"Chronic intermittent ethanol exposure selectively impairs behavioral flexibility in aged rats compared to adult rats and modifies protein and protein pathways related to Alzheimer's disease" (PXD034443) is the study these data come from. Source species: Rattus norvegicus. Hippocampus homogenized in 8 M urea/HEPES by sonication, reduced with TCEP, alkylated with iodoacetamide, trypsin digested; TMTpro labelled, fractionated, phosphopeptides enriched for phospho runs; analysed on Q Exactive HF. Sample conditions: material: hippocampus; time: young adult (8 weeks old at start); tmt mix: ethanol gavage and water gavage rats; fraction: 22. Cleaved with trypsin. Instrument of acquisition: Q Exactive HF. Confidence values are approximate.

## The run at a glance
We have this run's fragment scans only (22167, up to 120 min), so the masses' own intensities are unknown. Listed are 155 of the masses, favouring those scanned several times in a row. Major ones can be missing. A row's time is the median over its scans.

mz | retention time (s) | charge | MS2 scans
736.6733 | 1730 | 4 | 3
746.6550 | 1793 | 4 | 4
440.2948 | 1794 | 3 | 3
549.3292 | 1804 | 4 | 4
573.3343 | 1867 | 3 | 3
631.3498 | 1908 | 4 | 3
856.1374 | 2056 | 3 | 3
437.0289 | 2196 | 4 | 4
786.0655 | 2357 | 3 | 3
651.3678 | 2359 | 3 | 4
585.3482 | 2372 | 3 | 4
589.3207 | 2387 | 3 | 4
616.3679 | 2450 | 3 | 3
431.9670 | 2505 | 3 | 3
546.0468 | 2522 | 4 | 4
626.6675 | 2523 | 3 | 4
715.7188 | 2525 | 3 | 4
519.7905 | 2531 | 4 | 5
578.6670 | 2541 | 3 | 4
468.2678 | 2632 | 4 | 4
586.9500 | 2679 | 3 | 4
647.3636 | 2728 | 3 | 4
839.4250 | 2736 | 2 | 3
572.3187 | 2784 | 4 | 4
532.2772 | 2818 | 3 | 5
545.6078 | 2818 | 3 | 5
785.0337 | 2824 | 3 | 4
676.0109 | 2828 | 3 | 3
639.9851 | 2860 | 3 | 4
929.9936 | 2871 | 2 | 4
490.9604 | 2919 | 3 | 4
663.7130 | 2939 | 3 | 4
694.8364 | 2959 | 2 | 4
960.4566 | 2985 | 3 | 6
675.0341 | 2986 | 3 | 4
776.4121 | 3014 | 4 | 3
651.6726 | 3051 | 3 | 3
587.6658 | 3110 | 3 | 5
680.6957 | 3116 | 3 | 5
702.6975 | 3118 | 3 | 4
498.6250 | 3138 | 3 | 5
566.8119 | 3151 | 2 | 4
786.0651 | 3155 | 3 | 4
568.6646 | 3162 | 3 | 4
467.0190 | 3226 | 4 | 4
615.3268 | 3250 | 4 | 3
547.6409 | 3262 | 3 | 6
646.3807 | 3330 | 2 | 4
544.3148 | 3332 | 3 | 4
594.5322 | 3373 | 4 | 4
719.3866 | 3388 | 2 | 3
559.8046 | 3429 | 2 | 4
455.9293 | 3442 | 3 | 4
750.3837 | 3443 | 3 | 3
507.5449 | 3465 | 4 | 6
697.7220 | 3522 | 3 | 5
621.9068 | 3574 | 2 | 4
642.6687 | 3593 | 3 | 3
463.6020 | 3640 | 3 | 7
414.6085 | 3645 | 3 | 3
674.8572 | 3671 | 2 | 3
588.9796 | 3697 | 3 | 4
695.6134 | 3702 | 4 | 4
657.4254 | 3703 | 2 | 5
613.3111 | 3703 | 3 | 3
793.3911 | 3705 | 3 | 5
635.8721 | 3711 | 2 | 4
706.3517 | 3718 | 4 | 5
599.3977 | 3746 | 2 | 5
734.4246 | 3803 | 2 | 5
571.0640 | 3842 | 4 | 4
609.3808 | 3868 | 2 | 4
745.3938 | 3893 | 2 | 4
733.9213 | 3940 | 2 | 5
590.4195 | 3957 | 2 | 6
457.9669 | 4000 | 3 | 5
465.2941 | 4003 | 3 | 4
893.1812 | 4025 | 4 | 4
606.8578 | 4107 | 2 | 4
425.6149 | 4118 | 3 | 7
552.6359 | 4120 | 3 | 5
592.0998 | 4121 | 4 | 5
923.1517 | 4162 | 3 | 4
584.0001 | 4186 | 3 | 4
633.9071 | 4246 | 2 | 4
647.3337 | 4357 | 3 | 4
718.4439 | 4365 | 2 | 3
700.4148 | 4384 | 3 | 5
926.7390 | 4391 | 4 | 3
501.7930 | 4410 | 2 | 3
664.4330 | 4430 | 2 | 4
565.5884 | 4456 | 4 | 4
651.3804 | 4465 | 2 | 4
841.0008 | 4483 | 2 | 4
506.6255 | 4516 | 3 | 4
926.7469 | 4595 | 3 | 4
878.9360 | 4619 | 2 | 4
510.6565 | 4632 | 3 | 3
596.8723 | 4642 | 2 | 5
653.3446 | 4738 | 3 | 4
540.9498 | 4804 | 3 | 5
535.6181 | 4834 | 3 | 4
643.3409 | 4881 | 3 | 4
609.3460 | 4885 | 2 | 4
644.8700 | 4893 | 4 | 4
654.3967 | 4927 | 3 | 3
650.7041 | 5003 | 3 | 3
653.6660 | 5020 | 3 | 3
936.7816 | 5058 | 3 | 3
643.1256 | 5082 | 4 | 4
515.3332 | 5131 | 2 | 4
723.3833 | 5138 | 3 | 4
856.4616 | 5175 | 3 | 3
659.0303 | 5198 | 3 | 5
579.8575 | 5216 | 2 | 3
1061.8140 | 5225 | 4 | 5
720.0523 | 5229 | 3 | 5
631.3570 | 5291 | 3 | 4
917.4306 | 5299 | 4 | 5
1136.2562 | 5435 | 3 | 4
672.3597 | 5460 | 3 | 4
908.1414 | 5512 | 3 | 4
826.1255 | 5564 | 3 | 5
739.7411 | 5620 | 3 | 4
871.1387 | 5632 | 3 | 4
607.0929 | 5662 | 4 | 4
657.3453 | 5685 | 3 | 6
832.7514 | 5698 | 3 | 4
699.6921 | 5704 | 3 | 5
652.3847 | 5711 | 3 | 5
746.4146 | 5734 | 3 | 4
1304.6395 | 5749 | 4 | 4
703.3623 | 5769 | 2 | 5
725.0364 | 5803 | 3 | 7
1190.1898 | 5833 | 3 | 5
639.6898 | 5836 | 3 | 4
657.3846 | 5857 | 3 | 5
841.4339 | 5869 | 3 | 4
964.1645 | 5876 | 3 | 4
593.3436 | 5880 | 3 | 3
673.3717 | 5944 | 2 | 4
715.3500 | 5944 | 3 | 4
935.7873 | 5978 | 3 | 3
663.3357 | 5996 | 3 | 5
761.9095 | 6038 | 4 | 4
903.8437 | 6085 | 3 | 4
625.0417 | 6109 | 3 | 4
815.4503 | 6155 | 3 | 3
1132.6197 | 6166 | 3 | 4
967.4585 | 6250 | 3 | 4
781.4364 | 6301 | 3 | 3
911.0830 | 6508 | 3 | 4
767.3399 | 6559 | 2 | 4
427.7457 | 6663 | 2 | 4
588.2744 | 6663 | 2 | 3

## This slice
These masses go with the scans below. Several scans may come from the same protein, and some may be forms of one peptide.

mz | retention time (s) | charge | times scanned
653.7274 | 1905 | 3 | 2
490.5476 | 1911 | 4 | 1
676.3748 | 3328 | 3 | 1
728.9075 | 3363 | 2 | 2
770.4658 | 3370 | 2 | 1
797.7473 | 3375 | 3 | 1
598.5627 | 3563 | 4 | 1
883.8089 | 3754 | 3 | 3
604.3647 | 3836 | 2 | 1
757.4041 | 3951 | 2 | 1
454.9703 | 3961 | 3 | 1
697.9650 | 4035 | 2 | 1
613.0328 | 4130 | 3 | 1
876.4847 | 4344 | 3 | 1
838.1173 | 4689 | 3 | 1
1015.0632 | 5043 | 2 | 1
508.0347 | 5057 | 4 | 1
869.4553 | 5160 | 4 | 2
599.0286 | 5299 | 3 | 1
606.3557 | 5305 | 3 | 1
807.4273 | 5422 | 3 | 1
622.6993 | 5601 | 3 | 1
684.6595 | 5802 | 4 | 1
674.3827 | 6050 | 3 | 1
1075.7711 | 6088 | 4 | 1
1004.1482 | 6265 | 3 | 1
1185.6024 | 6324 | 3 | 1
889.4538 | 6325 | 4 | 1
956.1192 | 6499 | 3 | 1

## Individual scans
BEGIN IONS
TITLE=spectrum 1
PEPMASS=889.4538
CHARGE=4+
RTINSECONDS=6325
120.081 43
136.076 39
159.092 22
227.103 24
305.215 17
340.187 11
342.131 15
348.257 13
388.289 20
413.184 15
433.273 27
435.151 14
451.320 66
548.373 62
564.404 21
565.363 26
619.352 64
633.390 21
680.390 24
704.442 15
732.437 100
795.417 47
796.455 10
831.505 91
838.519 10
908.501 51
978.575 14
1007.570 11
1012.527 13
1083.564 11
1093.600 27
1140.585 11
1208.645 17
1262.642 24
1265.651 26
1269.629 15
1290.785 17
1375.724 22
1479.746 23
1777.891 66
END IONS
ID: (tmtpro)-QWIVFDGDVDPEWVENLNSVLDDNK(tmtpro), probability 0.99
Source protein: Cytoplasmic dynein 1 heavy chain 1 (Dync1h1, P38650)
Peaks accounted for:
451.320 → y1
565.363 → y2
680.390 → y3
795.417 → y4
908.501 → y5
1007.570 → y6
1208.645 → y8
433.273 → b1
619.352 → b2
732.437 → b3
831.505 → b4
978.575 → b5
1093.600 → b6
1265.651 → b8
1479.746 → b10
704.442 → a3
1777.891 → precursor++
227.103 → internal PE
342.131 → internal DPE
413.184 → internal PEW
435.151 → internal FDGD
120.081 → F immonium
159.092 → W immonium
305.215 → tag ion

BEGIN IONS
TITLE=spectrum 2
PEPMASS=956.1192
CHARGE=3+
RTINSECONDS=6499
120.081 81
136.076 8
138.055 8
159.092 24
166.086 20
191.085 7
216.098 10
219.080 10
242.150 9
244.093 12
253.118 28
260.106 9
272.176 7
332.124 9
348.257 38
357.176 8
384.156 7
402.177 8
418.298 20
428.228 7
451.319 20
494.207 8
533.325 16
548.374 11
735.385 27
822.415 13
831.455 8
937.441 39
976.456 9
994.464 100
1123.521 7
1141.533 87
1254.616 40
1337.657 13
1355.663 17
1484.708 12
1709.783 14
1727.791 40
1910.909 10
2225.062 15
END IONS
ID: (tmtpro)-IDSDSDGFLTENELSQWIQMSF, probability 0.99
Source protein: Reticulocalbin-2 (Rcn2, Q62703)
Peaks accounted for:
166.086 → y1
253.118 → y2
384.156 → y3
418.298 → b1
533.325 → b2
735.385 → b4
822.415 → b5
937.441 → b6
994.464 → b7
1141.533 → b8
1254.616 → b9
1355.663 → b10
1484.708 → b11
1727.791 → b13
494.207 → y4-H2O
976.456 → b7-H2O
1123.521 → b8-H2O
1337.657 → b10-H2O
1709.783 → b13-H2O
191.085 → internal MS-CO
216.098 → internal SQ
219.080 → internal MS
242.150 → internal IQ
244.093 → internal EN
260.106 → internal QM
357.176 → internal NEL
402.177 → internal SQW
428.228 → internal QWI
120.081 → F immonium
159.092 → W immonium

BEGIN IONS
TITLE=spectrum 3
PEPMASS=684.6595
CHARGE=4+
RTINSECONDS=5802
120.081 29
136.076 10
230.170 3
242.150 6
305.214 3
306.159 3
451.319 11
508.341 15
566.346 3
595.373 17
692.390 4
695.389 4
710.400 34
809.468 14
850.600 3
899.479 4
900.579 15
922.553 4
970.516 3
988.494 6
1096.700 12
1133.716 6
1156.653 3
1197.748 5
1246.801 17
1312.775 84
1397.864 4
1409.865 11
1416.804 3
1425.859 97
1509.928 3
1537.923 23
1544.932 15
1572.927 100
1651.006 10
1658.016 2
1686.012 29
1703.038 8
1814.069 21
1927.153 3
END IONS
ID: (tmtpro)-YK(tmtpro)PVTDLFLQLVDSGK(tmtpro), probability 0.99
Source protein: Leucine-rich PPR motif-containing protein, mitochondrial (Lrpprc, Q5SGE0)
Peaks accounted for:
451.319 → y1
508.341 → y2
595.373 → y3
710.400 → y4
809.468 → y5
922.553 → y6
900.579 → b2
1096.700 → b4
1197.748 → b5
1312.775 → b6
1425.859 → b7
1572.927 → b8
1686.012 → b9
1814.069 → b10
1927.153 → b11
692.390 → y4-H2O
1397.864 → a7
1544.932 → a8
1658.016 → a9
242.150 → internal LQ
120.081 → F immonium
136.076 → Y immonium
305.214 → tag ion

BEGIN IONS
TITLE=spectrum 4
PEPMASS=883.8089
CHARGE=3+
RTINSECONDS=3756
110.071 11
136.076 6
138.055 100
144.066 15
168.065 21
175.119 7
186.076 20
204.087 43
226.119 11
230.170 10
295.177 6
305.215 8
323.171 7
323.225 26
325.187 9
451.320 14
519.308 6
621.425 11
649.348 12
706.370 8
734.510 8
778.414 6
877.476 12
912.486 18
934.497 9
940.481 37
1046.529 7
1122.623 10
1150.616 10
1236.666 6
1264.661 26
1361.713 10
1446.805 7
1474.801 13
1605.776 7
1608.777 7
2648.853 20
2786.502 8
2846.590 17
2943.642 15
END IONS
ID: NGLLTDHHIC(cam)EINGQNVIGLK(tmtpro), probability 0.60; or (tmtpro)-VDRK(tmtpro)GGNAHM(ox)ISSSSVHSR, probability 0.10
Source protein: Syntenin-1 (Sdcbp, Q9JI92), if the peptide is right
Peaks accounted for (best match):
451.320 → y1
621.425 → y3
734.510 → y4
110.071 → H immonium
305.215 → tag ion

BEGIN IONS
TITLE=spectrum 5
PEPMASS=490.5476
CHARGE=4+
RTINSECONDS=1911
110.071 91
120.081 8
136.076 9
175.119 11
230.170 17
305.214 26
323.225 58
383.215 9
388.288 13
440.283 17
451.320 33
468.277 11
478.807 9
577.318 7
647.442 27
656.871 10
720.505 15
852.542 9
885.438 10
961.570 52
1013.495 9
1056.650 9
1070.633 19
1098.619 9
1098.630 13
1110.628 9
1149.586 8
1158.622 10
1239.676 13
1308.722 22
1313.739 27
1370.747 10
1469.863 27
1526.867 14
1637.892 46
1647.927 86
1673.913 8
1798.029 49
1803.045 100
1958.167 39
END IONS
ID: (tmtpro)-DK(tmtpro)EEEIRK(tmtpro), probability 0.90
Source protein: Stalled ribosome sensor GCN1 (Gcn1, F1LRI5)
Peaks accounted for:
451.320 → y1
720.505 → y3
852.542 → b2
1110.628 → b4
1239.676 → b5
961.570 → y5-NH3
305.214 → tag ion

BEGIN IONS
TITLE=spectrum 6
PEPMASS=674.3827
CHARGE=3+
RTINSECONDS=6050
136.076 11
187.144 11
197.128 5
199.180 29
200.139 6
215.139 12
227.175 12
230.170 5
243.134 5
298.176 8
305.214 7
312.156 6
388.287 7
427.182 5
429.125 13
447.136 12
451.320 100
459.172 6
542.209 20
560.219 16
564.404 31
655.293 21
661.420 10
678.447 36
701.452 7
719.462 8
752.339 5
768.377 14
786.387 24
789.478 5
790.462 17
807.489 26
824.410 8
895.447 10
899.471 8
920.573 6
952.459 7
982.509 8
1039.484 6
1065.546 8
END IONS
ID: ILDDDTIITTLENLK(tmtpro), probability 0.99
Source protein: Cytoplasmic dynein 1 heavy chain 1 (Dync1h1, P38650)
Peaks accounted for:
451.320 → y1
564.404 → y2
678.447 → y3
807.489 → y4
920.573 → y5
227.175 → b2
786.387 → b7
899.471 → b8
661.420 → y3-NH3
789.478 → y4-H2O
790.462 → y4-NH3
655.293 → b6-H2O
768.377 → b7-H2O
982.509 → b9-H2O
199.180 → a2
187.144 → internal TI-CO
197.128 → internal TI-H2O
215.139 → internal TI
243.134 → internal LE
447.136 → internal DDDT
459.172 → internal LDDD
305.214 → tag ion

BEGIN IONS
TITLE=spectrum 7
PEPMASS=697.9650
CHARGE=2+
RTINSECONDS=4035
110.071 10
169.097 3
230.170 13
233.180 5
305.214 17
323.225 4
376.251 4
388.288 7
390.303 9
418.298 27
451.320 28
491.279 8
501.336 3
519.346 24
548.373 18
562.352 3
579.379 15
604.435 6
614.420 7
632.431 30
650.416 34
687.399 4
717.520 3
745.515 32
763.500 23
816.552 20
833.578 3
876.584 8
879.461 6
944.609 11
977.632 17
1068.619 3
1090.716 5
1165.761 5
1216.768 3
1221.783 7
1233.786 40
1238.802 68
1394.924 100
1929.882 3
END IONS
ID: (tmtpro)-LTIIAQK(tmtpro), probability 0.99
Source protein: Stalled ribosome sensor GCN1 (Gcn1, F1LRI5)
Peaks accounted for:
451.320 → y1
579.379 → y2
650.416 → y3
763.500 → y4
876.584 → y5
977.632 → y6
418.298 → b1
519.346 → b2
632.431 → b3
745.515 → b4
816.552 → b5
944.609 → b6
562.352 → y2-NH3
501.336 → b2-H2O
614.420 → b3-H2O
390.303 → a1
604.435 → a3
717.520 → a4
1394.924 → precursor
305.214 → tag ion

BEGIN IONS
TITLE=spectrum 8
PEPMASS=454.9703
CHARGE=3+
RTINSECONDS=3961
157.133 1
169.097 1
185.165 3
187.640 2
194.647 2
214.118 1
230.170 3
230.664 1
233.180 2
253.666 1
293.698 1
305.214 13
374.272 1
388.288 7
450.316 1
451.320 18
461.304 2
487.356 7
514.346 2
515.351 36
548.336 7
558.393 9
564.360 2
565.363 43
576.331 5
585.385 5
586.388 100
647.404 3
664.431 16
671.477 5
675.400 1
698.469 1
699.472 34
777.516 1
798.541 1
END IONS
ID: (tmtpro)-PLAIVNK(tmtpro), probability 0.99
Source protein: Cytoplasmic dynein 1 heavy chain 1 (Dync1h1, P38650)
Peaks accounted for:
451.320 → y1
565.363 → y2
664.431 → y3
777.516 → y4
515.351 → b2
586.388 → b3
699.472 → b4
798.541 → b5
548.336 → y2-NH3
647.404 → y3-NH3
374.272 → a1
487.356 → a2
558.393 → a3
671.477 → a4
214.118 → internal VN
305.214 → tag ion

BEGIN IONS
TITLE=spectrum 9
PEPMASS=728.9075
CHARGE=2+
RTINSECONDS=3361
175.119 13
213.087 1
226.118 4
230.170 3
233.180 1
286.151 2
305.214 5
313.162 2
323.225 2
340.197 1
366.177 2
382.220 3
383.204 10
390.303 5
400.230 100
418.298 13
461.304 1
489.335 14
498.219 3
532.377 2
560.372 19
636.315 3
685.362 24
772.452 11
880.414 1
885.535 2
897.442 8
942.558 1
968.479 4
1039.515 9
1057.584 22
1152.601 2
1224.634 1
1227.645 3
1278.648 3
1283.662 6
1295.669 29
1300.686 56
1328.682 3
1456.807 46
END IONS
ID: (tmtpro)-LAAPDLGDPQR, probability 0.99
Source protein: PRA1 family protein (Praf2, A0A0G2JTX2)
Peaks accounted for:
175.119 → y1
400.230 → y3
685.362 → y6
897.442 → y8
968.479 → y9
1039.515 → y10
418.298 → b1
489.335 → b2
560.372 → b3
772.452 → b5
885.535 → b6
942.558 → b7
1057.584 → b8
286.151 → y2-NH3
382.220 → y3-H2O
383.204 → y3-NH3
880.414 → y8-NH3
390.303 → a1
532.377 → a3
1456.807 → precursor
213.087 → internal PD
226.118 → internal PQ
498.219 → internal PDLGD
305.214 → tag ion

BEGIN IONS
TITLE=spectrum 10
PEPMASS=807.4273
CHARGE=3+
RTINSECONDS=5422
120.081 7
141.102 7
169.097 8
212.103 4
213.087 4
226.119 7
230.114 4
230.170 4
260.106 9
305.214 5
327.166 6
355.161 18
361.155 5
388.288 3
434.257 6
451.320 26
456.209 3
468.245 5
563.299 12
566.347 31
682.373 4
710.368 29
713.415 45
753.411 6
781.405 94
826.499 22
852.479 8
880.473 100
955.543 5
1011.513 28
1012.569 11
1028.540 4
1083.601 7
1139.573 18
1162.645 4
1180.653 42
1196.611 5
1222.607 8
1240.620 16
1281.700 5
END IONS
ID: (tmtpro)-EEFAVMQTPAGELFDK(tmtpro), probability 0.99
Source protein: Stalled ribosome sensor GCN1 (Gcn1, F1LRI5)
Peaks accounted for:
451.320 → y1
566.347 → y2
713.415 → y3
826.499 → y4
955.543 → y5
1012.569 → y6
1083.601 → y7
1180.653 → y8
1281.700 → y9
434.257 → b1
563.299 → b2
710.368 → b3
781.405 → b4
880.473 → b5
1011.513 → b6
1139.573 → b7
1240.620 → b8
1162.645 → y8-H2O
1222.607 → b8-H2O
682.373 → a3
753.411 → a4
852.479 → a5
141.102 → internal PA-CO
169.097 → internal PA
212.103 → internal QT-H2O
226.119 → internal PAG
230.114 → internal QT
260.106 → internal MQ
327.166 → internal QTP
355.161 → internal PAGE
361.155 → internal MQT
468.245 → internal PAGEL
120.081 → F immonium
305.214 → tag ion

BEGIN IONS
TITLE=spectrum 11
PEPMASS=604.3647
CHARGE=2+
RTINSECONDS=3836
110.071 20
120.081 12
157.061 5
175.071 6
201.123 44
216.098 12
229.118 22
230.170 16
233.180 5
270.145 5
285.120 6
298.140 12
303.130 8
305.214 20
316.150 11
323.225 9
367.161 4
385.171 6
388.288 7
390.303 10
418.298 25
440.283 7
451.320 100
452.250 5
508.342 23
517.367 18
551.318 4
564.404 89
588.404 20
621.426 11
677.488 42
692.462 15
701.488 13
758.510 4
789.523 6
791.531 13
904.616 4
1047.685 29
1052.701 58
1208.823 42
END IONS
ID: DLSSQLLK(tmtpro), probability 0.98
Source protein: Cytoplasmic dynein 1 heavy chain 1 (Dync1h1, P38650)
Peaks accounted for:
451.320 → y1
564.404 → y2
677.488 → y3
229.118 → b2
316.150 → b3
298.140 → b3-H2O
385.171 → b4-H2O
201.123 → a2
157.061 → internal SS-H2O
175.071 → internal SS
216.098 → internal SQ
285.120 → internal SSQ-H2O
303.130 → internal SSQ
305.214 → tag ion

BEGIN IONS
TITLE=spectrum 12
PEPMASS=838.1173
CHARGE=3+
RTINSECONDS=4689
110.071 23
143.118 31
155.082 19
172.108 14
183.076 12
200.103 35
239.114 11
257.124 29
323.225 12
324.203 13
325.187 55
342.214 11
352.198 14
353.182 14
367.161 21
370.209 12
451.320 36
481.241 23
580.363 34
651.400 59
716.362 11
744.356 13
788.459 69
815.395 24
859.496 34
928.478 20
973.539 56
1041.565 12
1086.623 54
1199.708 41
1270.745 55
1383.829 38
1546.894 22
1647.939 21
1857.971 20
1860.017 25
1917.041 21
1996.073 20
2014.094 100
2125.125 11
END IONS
ID: QAGIEPGPDTYLALLNAHAEK(tmtpro), probability 0.99
Source protein: Leucine-rich PPR motif-containing protein, mitochondrial (Lrpprc, Q5SGE0)
Peaks accounted for:
451.320 → y1
580.363 → y2
651.400 → y3
788.459 → y4
859.496 → y5
973.539 → y6
1086.623 → y7
1199.708 → y8
1270.745 → y9
1383.829 → y10
1546.894 → y11
1647.939 → y12
1860.017 → y14
1917.041 → y15
2014.094 → y16
200.103 → b2
257.124 → b3
370.209 → b4
1996.073 → y16-H2O
2125.125 → y17-H2O
183.076 → b2-NH3
239.114 → b3-H2O
352.198 → b4-H2O
353.182 → b4-NH3
481.241 → b5-H2O
172.108 → a2
342.214 → a4
155.082 → internal PG
367.161 → internal PGPD
110.071 → H immonium

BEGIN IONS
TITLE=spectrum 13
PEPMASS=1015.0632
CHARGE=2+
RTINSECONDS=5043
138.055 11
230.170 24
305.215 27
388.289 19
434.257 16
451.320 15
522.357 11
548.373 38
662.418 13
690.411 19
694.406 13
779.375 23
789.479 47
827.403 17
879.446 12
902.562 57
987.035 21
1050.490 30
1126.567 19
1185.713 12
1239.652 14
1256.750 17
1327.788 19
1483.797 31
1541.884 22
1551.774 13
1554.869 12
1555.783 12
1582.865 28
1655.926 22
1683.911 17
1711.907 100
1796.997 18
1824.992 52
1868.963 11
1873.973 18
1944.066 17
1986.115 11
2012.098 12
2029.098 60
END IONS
ID: (tmtpro)-NMYNWLLQNPK(tmtpro), probability 0.90
Source protein: Auxilin (Dnajc6, A0A8I6AMT9)
Peaks accounted for:
451.320 → y1
548.373 → y2
662.418 → y3
827.403 → b4
1126.567 → b6
1239.652 → b7
305.215 → tag ion

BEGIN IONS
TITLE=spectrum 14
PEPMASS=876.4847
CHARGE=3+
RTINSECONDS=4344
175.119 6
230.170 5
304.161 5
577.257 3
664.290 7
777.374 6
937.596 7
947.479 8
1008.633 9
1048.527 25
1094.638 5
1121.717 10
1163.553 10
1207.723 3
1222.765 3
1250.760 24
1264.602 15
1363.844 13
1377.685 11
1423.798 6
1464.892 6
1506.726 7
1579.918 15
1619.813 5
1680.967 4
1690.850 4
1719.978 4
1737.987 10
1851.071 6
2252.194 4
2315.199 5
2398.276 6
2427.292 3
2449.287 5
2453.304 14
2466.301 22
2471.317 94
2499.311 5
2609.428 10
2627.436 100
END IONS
ID: (tmtpro)-AK(tmtpro)EALELTDTGLLSGSEER, probability 0.99
Source protein: Cytoplasmic dynein 1 heavy chain 1 (Dync1h1, P38650)
Peaks accounted for:
175.119 → y1
304.161 → y2
577.257 → y5
664.290 → y6
777.374 → y7
947.479 → y9
1048.527 → y10
1163.553 → y11
1264.602 → y12
1377.685 → y13
1506.726 → y14
1619.813 → y15
1690.850 → y16
2252.194 → y18
937.596 → b3
1008.633 → b4
1121.717 → b5
1250.760 → b6
1363.844 → b7
1464.892 → b8
1579.918 → b9
1680.967 → b10
1737.987 → b11
1851.071 → b12
1719.978 → b11-H2O
1222.765 → a6
2627.436 → precursor

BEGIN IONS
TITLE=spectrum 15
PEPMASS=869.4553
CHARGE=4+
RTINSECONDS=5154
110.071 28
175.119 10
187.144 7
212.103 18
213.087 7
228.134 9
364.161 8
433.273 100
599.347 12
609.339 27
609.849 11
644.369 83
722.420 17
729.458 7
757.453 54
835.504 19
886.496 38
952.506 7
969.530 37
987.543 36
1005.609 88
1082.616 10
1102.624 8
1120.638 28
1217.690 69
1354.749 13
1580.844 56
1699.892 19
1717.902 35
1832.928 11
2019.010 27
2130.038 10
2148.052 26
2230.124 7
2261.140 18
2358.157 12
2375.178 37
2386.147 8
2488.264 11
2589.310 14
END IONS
ID: (tmtpro)-QPNLETINLEWDHPEHPN(deam)GILIGYTLR, probability 0.99
Source protein: Neurofascin (Nfasc, P97685)
Peaks accounted for:
175.119 → y1
609.339 → y5
722.420 → y6
835.504 → y7
1005.609 → y9
1120.638 → y10
1217.690 → y11
1354.749 → y12
1580.844 → y14
1717.902 → y15
1832.928 → y16
2019.010 → y17
2148.052 → y18
2261.140 → y19
2375.178 → y20
2488.264 → y21
2589.310 → y22
433.273 → b1
644.369 → b3
757.453 → b4
886.496 → b5
987.543 → b6
1102.624 → y10-H2O
1699.892 → y15-H2O
2130.038 → y18-H2O
2358.157 → y20-NH3
969.530 → b6-H2O
1082.616 → b7-H2O
729.458 → a4
212.103 → internal PN
213.087 → internal PN(deam)
228.134 → internal NL
364.161 → internal HPE
110.071 → H immonium

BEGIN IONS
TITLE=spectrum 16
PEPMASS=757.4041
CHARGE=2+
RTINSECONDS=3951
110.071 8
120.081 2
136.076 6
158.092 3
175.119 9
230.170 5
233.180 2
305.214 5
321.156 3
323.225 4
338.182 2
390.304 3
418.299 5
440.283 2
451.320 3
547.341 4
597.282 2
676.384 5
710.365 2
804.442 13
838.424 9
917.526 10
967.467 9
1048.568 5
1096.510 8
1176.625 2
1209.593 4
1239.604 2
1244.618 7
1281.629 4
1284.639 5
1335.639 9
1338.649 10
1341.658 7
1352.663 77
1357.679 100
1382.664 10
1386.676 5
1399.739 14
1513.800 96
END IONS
ID: (tmtpro)-LEEQLMQYR, probability 0.99
Source protein: Golgin A3 (Golga3, D3ZLD5)
Peaks accounted for:
175.119 → y1
338.182 → y2
597.282 → y4
710.365 → y5
838.424 → y6
967.467 → y7
1096.510 → y8
418.299 → b1
547.341 → b2
676.384 → b3
804.442 → b4
917.526 → b5
1048.568 → b6
1176.625 → b7
158.092 → y1-NH3
321.156 → y2-NH3
390.304 → a1
1513.800 → precursor
136.076 → Y immonium
305.214 → tag ion

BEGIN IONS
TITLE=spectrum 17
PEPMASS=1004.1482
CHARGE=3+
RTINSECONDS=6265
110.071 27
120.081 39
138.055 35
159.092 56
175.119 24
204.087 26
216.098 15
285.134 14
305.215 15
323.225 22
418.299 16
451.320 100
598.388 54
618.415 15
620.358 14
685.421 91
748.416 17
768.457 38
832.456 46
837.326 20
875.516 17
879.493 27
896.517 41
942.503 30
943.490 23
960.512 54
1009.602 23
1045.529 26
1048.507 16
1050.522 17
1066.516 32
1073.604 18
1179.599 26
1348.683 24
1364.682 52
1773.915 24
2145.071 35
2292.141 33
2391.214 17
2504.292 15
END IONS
ID: IDSDSDGFLTENELSQWIQM(ox)SFK(tmtpro), probability 0.90
Source protein: Reticulocalbin-2 (Rcn2, Q62703)
Peaks accounted for:
451.320 → y1
598.388 → y2
685.421 → y3
832.456 → y4
960.512 → y5
1073.604 → y6
837.326 → b8
768.457 → y4-CH4SO
896.517 → y5-CH4SO
942.503 → y5-H2O
943.490 → y5-NH3
1009.602 → y6-CH4SO
216.098 → internal SQ
120.081 → F immonium
159.092 → W immonium
305.215 → tag ion

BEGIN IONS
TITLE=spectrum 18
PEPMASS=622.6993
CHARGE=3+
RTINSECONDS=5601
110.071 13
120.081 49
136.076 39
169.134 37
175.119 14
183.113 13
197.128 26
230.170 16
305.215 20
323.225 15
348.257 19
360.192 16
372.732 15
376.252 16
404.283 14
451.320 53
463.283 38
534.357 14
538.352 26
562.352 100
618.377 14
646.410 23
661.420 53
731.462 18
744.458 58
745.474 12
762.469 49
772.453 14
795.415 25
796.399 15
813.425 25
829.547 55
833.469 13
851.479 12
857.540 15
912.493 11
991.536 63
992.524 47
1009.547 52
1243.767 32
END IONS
ID: (tmtpro)-ASVVT(-h2o)LPVYLNFTR, probability 0.80
Source protein: Cytoplasmic dynein 1 heavy chain 1 (Dync1h1, P38650), if the peptide is right
Peaks accounted for:
175.119 → y1
813.425 → y6
912.493 → y7
1009.547 → y8
376.252 → b1
463.283 → b2
562.352 → b3
661.420 → b4
744.458 → b5
857.540 → b6
795.415 → y6-H2O
796.399 → y6-NH3
991.536 → y8-H2O
992.524 → y8-NH3
348.257 → a1
534.357 → a3
829.547 → a6
169.134 → internal T(-h2o)L-CO
183.113 → internal VT(-h2o)
197.128 → internal T(-h2o)L
360.192 → internal PVY
120.081 → F immonium
136.076 → Y immonium
305.215 → tag ion

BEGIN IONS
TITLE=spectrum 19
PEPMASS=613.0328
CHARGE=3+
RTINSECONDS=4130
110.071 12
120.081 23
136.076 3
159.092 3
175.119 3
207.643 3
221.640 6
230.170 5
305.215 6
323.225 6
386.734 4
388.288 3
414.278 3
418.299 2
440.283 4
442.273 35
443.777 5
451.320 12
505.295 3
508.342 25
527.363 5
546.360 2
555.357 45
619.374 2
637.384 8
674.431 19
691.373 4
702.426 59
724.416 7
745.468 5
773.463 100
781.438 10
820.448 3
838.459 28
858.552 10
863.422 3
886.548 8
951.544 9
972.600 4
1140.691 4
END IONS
ID: (tmtpro)-HLFAILGGSEGK(tmtpro), probability 0.99
Source protein: Stalled ribosome sensor GCN1 (Gcn1, F1LRI5)
Peaks accounted for:
451.320 → y1
508.342 → y2
637.384 → y3
724.416 → y4
781.438 → y5
838.459 → y6
951.544 → y7
442.273 → b1
221.640 → b1++
555.357 → b2
702.426 → b3
773.463 → b4
886.548 → b5
443.777 → b5++
619.374 → y3-H2O
820.448 → y6-H2O
414.278 → a1
527.363 → a2
674.431 → a3
745.468 → a4
858.552 → a5
110.071 → H immonium
120.081 → F immonium
305.215 → tag ion

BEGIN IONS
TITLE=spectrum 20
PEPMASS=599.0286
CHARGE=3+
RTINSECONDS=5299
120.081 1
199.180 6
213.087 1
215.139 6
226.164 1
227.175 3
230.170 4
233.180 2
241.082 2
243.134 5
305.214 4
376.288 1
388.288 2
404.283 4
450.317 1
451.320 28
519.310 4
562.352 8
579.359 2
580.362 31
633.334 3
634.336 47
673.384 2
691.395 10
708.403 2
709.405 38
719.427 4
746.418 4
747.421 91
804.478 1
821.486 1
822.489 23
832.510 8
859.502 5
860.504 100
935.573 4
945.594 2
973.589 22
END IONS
ID: (tmtpro)-VDDLLIIEEK(tmtpro), probability 0.99
Source protein: Cytoplasmic dynein 1 heavy chain 1 (Dync1h1, P38650)
Peaks accounted for:
451.320 → y1
226.164 → y1++
580.362 → y2
709.405 → y3
822.489 → y4
935.573 → y5
404.283 → b1
519.310 → b2
634.336 → b3
747.421 → b4
860.504 → b5
973.589 → b6
562.352 → y2-H2O
691.395 → y3-H2O
804.478 → y4-H2O
376.288 → a1
719.427 → a4
832.510 → a5
945.594 → a6
199.180 → internal LL-CO
215.139 → internal IE-CO
227.175 → internal LL
243.134 → internal IE
305.214 → tag ion

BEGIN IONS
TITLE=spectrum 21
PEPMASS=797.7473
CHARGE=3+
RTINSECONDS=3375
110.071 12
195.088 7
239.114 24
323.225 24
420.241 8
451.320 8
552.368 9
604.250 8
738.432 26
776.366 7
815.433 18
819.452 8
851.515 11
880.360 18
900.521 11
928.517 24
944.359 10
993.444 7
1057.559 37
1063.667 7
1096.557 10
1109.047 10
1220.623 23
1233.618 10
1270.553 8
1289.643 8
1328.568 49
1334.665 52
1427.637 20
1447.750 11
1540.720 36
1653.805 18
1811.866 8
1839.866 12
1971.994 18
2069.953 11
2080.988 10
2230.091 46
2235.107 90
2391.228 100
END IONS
ID: (tmtpro)-N(deam)GC(cam)RPYC(cam)DVLIGETK(tmtpro), probability 0.99
Source protein: Auxilin (Dnajc6, A0A8I6AMT9)
Peaks accounted for:
451.320 → y1
552.368 → y2
738.432 → y4
851.515 → y5
1063.667 → y7
1971.994 → y14
420.241 → b1
1328.568 → b8
1427.637 → b9
1540.720 → b10
1653.805 → b11
1839.866 → b13
776.366 → b4-NH3
1811.866 → a13
2391.228 → precursor

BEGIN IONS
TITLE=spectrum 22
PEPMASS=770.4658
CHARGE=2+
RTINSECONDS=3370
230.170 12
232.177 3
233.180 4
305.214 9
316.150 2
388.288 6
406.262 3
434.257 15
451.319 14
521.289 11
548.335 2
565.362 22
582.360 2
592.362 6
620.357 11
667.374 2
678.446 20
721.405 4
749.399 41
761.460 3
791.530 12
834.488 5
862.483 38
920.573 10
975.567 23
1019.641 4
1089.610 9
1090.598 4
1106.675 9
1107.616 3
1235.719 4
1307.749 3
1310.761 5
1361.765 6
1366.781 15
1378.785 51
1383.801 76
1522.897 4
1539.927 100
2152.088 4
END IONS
ID: (tmtpro)-ESVEIINK(tmtpro), probability 0.99
Source protein: Ornithine aminotransferase, mitochondrial (Oat, P04182)
Peaks accounted for:
451.319 → y1
565.362 → y2
678.446 → y3
791.530 → y4
920.573 → y5
1019.641 → y6
1106.675 → y7
434.257 → b1
521.289 → b2
620.357 → b3
749.399 → b4
862.483 → b5
975.567 → b6
1089.610 → b7
548.335 → y2-NH3
406.262 → a1
592.362 → a3
721.405 → a4
834.488 → a5
761.460 → precursor-H2O++
1539.927 → precursor
316.150 → internal SVE
305.214 → tag ion

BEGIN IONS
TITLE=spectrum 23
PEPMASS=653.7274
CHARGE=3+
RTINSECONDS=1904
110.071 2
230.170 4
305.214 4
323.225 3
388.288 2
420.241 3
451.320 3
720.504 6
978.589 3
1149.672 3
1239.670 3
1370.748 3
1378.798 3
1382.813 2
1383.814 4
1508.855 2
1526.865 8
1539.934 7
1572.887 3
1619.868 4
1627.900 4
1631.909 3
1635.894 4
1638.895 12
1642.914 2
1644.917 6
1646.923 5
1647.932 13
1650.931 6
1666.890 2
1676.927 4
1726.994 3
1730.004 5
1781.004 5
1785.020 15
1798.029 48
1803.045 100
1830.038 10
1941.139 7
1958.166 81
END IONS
Same neutral mass as scan 5, in a different charge state and at about the same time. Shared peaks include that scan's b5, y1 and y3.
ID: (tmtpro)-DK(tmtpro)EEEIRK(tmtpro), probability 0.90
Source protein: Stalled ribosome sensor GCN1 (Gcn1, F1LRI5)
Peaks accounted for:
451.320 → y1
720.504 → y3
978.589 → y5
1539.934 → y7
420.241 → b1
1239.670 → b5
1508.855 → b7
305.214 → tag ion

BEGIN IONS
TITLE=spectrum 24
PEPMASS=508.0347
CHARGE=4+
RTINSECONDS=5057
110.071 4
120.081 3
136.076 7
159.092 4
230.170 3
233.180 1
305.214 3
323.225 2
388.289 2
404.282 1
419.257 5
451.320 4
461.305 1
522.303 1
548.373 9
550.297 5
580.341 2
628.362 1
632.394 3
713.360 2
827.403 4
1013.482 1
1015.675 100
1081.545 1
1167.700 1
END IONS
Same neutral mass as scan 13, in a different charge state and at about the same time. Shared peaks include that scan's b4, y1 and y2.
ID: (tmtpro)-NMYNWLLQNPK(tmtpro), probability 0.99
Source protein: Auxilin (Dnajc6, A0A8I6AMT9)
Peaks accounted for:
451.320 → y1
548.373 → y2
419.257 → b1
550.297 → b2
713.360 → b3
827.403 → b4
1013.482 → b5
522.303 → a2
136.076 → Y immonium
159.092 → W immonium
305.214 → tag ion

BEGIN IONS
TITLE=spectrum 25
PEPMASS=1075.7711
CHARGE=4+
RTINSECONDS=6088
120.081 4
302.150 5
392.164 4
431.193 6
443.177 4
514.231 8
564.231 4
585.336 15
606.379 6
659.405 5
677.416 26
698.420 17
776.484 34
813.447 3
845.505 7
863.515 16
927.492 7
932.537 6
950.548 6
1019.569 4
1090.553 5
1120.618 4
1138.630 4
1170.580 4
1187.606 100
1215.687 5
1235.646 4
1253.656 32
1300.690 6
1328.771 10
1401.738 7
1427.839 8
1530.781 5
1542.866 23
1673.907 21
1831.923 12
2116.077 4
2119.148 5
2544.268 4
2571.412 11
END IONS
ID: (tmtpro)-TLSAVSSSTDPTSYDGFGPFM(ox)PGFETIPYNDLPALER, probability 0.90
Source protein: Ornithine aminotransferase, mitochondrial (Oat, P04182)
Peaks accounted for:
585.336 → y5
698.420 → y6
813.447 → y7
927.492 → y8
1090.553 → y9
1187.606 → y10
1300.690 → y11
1401.738 → y12
1530.781 → y13
1831.923 → y16
606.379 → b3
677.416 → b4
776.484 → b5
863.515 → b6
950.548 → b7
1138.630 → b9
1253.656 → b10
1170.580 → y10-NH3
659.405 → b4-H2O
845.505 → b6-H2O
932.537 → b7-H2O
1019.569 → b8-H2O
1120.618 → b9-H2O
1235.646 → b10-H2O
302.150 → internal FGP
392.164 → internal PFM(ox)
431.193 → internal PGFE
564.231 → internal PTSYD
120.081 → F immonium

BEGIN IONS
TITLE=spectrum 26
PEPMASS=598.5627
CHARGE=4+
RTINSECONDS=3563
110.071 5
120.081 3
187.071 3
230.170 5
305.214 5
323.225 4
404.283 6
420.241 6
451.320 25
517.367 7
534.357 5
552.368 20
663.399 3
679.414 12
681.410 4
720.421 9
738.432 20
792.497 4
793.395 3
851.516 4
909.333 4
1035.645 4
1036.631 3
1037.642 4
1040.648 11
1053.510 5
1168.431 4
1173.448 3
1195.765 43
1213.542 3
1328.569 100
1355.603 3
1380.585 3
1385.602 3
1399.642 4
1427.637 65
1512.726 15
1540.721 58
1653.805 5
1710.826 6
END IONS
Same neutral mass as scan 21, at another charge, but 3 min later. Recurring here: scan 21's b8, b9, b10, b11, y1, y2, y4 and y5.
ID: (tmtpro)-N(deam)GC(cam)RPYC(cam)DVLIGETK(tmtpro), probability 0.99
Source protein: Auxilin (Dnajc6, A0A8I6AMT9)
Peaks accounted for:
451.320 → y1
552.368 → y2
681.410 → y3
738.432 → y4
851.516 → y5
420.241 → b1
793.395 → b4
1053.510 → b6
1213.542 → b7
1328.569 → b8
1427.637 → b9
1540.721 → b10
1653.805 → b11
1710.826 → b12
534.357 → y2-H2O
663.399 → y3-H2O
720.421 → y4-H2O
1399.642 → a9
1512.726 → a10
187.071 → internal GE
305.214 → tag ion

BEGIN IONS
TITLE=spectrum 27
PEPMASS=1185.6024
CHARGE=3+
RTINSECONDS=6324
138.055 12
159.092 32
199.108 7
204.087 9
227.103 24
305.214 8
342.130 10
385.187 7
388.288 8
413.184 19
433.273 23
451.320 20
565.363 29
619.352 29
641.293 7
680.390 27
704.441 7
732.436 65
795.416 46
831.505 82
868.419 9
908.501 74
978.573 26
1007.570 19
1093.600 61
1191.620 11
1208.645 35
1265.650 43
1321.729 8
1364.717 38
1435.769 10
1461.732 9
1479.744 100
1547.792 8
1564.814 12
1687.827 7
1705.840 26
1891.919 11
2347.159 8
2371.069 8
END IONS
The same neutral mass as scan 1, in a different charge state and at about the same time. The peaks in common include that scan's b10, y1, y2, y3, y4, y5, y6 and y8.
ID: (tmtpro)-QWIVFDGDVDPEWVENLNSVLDDNK(tmtpro), probability 0.99
Source protein: Cytoplasmic dynein 1 heavy chain 1 (Dync1h1, P38650)
Peaks accounted for:
451.320 → y1
565.363 → y2
680.390 → y3
795.416 → y4
908.501 → y5
1007.570 → y6
1208.645 → y8
1321.729 → y9
1435.769 → y10
1564.814 → y11
433.273 → b1
619.352 → b2
732.436 → b3
831.505 → b4
978.573 → b5
1093.600 → b6
1265.650 → b8
1364.717 → b9
1479.744 → b10
1705.840 → b12
1891.919 → b13
2347.159 → b17
1191.620 → y8-NH3
1547.792 → y11-NH3
1461.732 → b10-H2O
1687.827 → b12-H2O
704.441 → a3
199.108 → internal PE-CO
227.103 → internal PE
342.130 → internal DPE
413.184 → internal PEW
641.293 → internal PEWVE
159.092 → W immonium
305.214 → tag ion

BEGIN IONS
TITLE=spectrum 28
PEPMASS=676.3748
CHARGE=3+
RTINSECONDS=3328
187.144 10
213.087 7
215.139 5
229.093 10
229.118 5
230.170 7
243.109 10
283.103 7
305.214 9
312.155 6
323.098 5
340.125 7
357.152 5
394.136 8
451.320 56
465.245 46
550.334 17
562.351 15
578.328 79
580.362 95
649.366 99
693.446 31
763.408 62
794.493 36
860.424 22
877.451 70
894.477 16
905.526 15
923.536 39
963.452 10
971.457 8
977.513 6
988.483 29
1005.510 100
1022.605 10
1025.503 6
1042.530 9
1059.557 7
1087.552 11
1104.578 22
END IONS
ID: (tmtpro)-C(cam)IANNQVETLEK(tmtpro), probability 0.99
Source protein: Leucine-rich PPR motif-containing protein, mitochondrial (Lrpprc, Q5SGE0)
Peaks accounted for:
451.320 → y1
580.362 → y2
693.446 → y3
794.493 → y4
923.536 → y5
1022.605 → y6
465.245 → b1
578.328 → b2
649.366 → b3
763.408 → b4
877.451 → b5
1005.510 → b6
1104.578 → b7
562.351 → y2-H2O
905.526 → y5-H2O
860.424 → b5-NH3
988.483 → b6-NH3
1087.552 → b7-NH3
550.334 → a2
977.513 → a6
187.144 → internal TL-CO
215.139 → internal TL
229.093 → internal NN
229.118 → internal VE
243.109 → internal NQ
357.152 → internal NNQ
305.214 → tag ion

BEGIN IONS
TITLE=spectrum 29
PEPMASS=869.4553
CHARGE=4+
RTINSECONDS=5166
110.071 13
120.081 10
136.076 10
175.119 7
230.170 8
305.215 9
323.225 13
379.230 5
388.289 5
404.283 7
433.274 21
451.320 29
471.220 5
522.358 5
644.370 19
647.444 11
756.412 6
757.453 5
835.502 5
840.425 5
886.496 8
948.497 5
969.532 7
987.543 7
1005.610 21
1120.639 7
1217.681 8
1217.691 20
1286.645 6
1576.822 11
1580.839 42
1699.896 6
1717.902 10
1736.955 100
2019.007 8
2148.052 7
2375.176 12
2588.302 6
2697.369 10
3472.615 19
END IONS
The same precursor as scan 15 and at about the same time. The peaks in common include that scan's y9, y10, y11, y14, y15, y17, y18 and y20.
ID: (tmtpro)-QPNLETINLEWDHPEHPN(deam)GILIGYTLR, probability 0.99
Source protein: Neurofascin (Nfasc, P97685)
Peaks accounted for:
175.119 → y1
835.502 → y7
1005.610 → y9
1120.639 → y10
1217.691 → y11
1580.839 → y14
1717.902 → y15
2019.007 → y17
2148.052 → y18
2375.176 → y20
433.274 → b1
644.370 → b3
757.453 → b4
886.496 → b5
987.543 → b6
1699.896 → y15-H2O
1286.645 → y22-NH3++
969.532 → b6-H2O
110.071 → H immonium
136.076 → Y immonium
305.215 → tag ion

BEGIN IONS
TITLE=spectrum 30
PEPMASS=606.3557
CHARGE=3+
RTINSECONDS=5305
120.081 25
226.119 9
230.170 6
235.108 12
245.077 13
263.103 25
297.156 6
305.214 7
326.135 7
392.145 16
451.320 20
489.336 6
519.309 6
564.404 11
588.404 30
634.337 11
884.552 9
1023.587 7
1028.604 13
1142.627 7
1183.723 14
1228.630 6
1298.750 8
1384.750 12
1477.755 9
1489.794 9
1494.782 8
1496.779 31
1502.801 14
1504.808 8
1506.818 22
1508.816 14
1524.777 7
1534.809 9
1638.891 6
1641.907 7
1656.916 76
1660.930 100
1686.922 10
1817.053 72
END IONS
ID: unassigned

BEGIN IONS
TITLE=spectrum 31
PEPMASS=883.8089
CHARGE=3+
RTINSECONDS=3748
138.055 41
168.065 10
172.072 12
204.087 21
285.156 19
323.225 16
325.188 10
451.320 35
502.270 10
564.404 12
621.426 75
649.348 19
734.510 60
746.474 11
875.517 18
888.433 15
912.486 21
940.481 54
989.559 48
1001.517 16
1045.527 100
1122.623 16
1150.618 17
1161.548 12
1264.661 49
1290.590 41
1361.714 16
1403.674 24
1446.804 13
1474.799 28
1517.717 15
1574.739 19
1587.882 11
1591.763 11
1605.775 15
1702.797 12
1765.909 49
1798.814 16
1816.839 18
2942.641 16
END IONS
ID: NGLLTDHHIC(cam)EINGQNVIGLK(tmtpro), probability 0.99
Source protein: Syntenin-1 (Sdcbp, Q9JI92)
Peaks accounted for:
451.320 → y1
564.404 → y2
621.426 → y3
734.510 → y4
172.072 → b2
285.156 → b3
888.433 → b8
1001.517 → b9
1161.548 → b10
1290.590 → b11
1403.674 → b12
1517.717 → b13
1574.739 → b14
1702.797 → b15
1816.839 → b16
1798.814 → b16-H2O

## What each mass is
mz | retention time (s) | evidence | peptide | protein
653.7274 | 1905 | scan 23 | (tmtpro)-DK(tmtpro)EEEIRK(tmtpro) | Gcn1
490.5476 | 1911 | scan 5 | (tmtpro)-DK(tmtpro)EEEIRK(tmtpro) | Gcn1
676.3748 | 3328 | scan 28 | (tmtpro)-C(cam)IANNQVETLEK(tmtpro) | Lrpprc
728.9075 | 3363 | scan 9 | (tmtpro)-LAAPDLGDPQR | Praf2
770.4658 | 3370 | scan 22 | (tmtpro)-ESVEIINK(tmtpro) | Oat
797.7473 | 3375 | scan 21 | (tmtpro)-N(deam)GC(cam)RPYC(cam)DVLIGETK(tmtpro) | Dnajc6
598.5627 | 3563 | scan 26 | (tmtpro)-N(deam)GC(cam)RPYC(cam)DVLIGETK(tmtpro) | Dnajc6
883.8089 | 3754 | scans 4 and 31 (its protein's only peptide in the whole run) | NGLLTDHHIC(cam)EINGQNVIGLK(tmtpro) | Sdcbp (rests on one peptide)
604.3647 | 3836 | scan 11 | DLSSQLLK(tmtpro) | Dync1h1
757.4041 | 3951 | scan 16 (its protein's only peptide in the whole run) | (tmtpro)-LEEQLMQYR | Golga3 (rests on one peptide)
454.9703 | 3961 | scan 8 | (tmtpro)-PLAIVNK(tmtpro) | Dync1h1
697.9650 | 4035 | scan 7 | (tmtpro)-LTIIAQK(tmtpro) | Gcn1
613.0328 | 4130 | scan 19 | (tmtpro)-HLFAILGGSEGK(tmtpro) | Gcn1
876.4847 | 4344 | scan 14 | (tmtpro)-AK(tmtpro)EALELTDTGLLSGSEER | Dync1h1
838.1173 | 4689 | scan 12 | QAGIEPGPDTYLALLNAHAEK(tmtpro) | Lrpprc
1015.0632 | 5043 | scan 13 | (tmtpro)-NMYNWLLQNPK(tmtpro) | Dnajc6
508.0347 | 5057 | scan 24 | (tmtpro)-NMYNWLLQNPK(tmtpro) | Dnajc6
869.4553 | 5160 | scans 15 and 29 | (tmtpro)-QPNLETINLEWDHPEHPN(deam)GILIGYTLR | Nfasc
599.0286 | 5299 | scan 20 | (tmtpro)-VDDLLIIEEK(tmtpro) | Dync1h1
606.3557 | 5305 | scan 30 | unassigned | -
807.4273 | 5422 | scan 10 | (tmtpro)-EEFAVMQTPAGELFDK(tmtpro) | Gcn1
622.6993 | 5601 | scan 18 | (tmtpro)-ASVVT(-h2o)LPVYLNFTR (uncertain) | Dync1h1, if the peptide is right
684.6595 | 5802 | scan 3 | (tmtpro)-YK(tmtpro)PVTDLFLQLVDSGK(tmtpro) | Lrpprc
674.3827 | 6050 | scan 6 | ILDDDTIITTLENLK(tmtpro) | Dync1h1
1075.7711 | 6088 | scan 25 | (tmtpro)-TLSAVSSSTDPTSYDGFGPFM(ox)PGFETIPYNDLPALER | Oat
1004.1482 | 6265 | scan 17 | IDSDSDGFLTENELSQWIQM(ox)SFK(tmtpro) | Rcn2
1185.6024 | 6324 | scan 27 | (tmtpro)-QWIVFDGDVDPEWVENLNSVLDDNK(tmtpro) | Dync1h1
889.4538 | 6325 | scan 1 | (tmtpro)-QWIVFDGDVDPEWVENLNSVLDDNK(tmtpro) | Dync1h1
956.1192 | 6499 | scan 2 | (tmtpro)-IDSDSDGFLTENELSQWIQMSF | Rcn2

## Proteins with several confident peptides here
- Scans 1, 6, 8, 11, 14, 20 and 27: 6 peptides of Cytoplasmic dynein 1 heavy chain 1 (Dync1h1, P38650). These scans cover residues 385-392, 759-765, 845-854, 1298-1316, 2297-2321 and 3758-3772 of its 4644 residues. Scan 18 may belong here too.
- Scans 2 and 17: 2 peptides of Reticulocalbin-2 (Rcn2, Q62703). These scans cover residues 76-98 of its 320 residues.
- Scans 3, 12 and 28: 3 peptides of Leucine-rich PPR motif-containing protein, mitochondrial (Lrpprc, Q5SGE0). These scans cover residues 259-279, 929-940 and 1249-1264 of its 1392 residues.
- Scans 5, 7, 10, 19 and 23: 4 peptides of Stalled ribosome sensor GCN1 (Gcn1, F1LRI5). These scans cover residues 341-359, 761-776 and 1136-1143 of its 2671 residues.
- Scans 13, 21, 24 and 26: 2 peptides of Auxilin (Dnajc6, A0A8I6AMT9). These scans cover residues 202-212 and 304-318 of its 968 residues.
- Scans 22 and 25: 2 peptides of Ornithine aminotransferase, mitochondrial (Oat, P04182). These scans cover residues 181-217 and 427-434 of its 439 residues.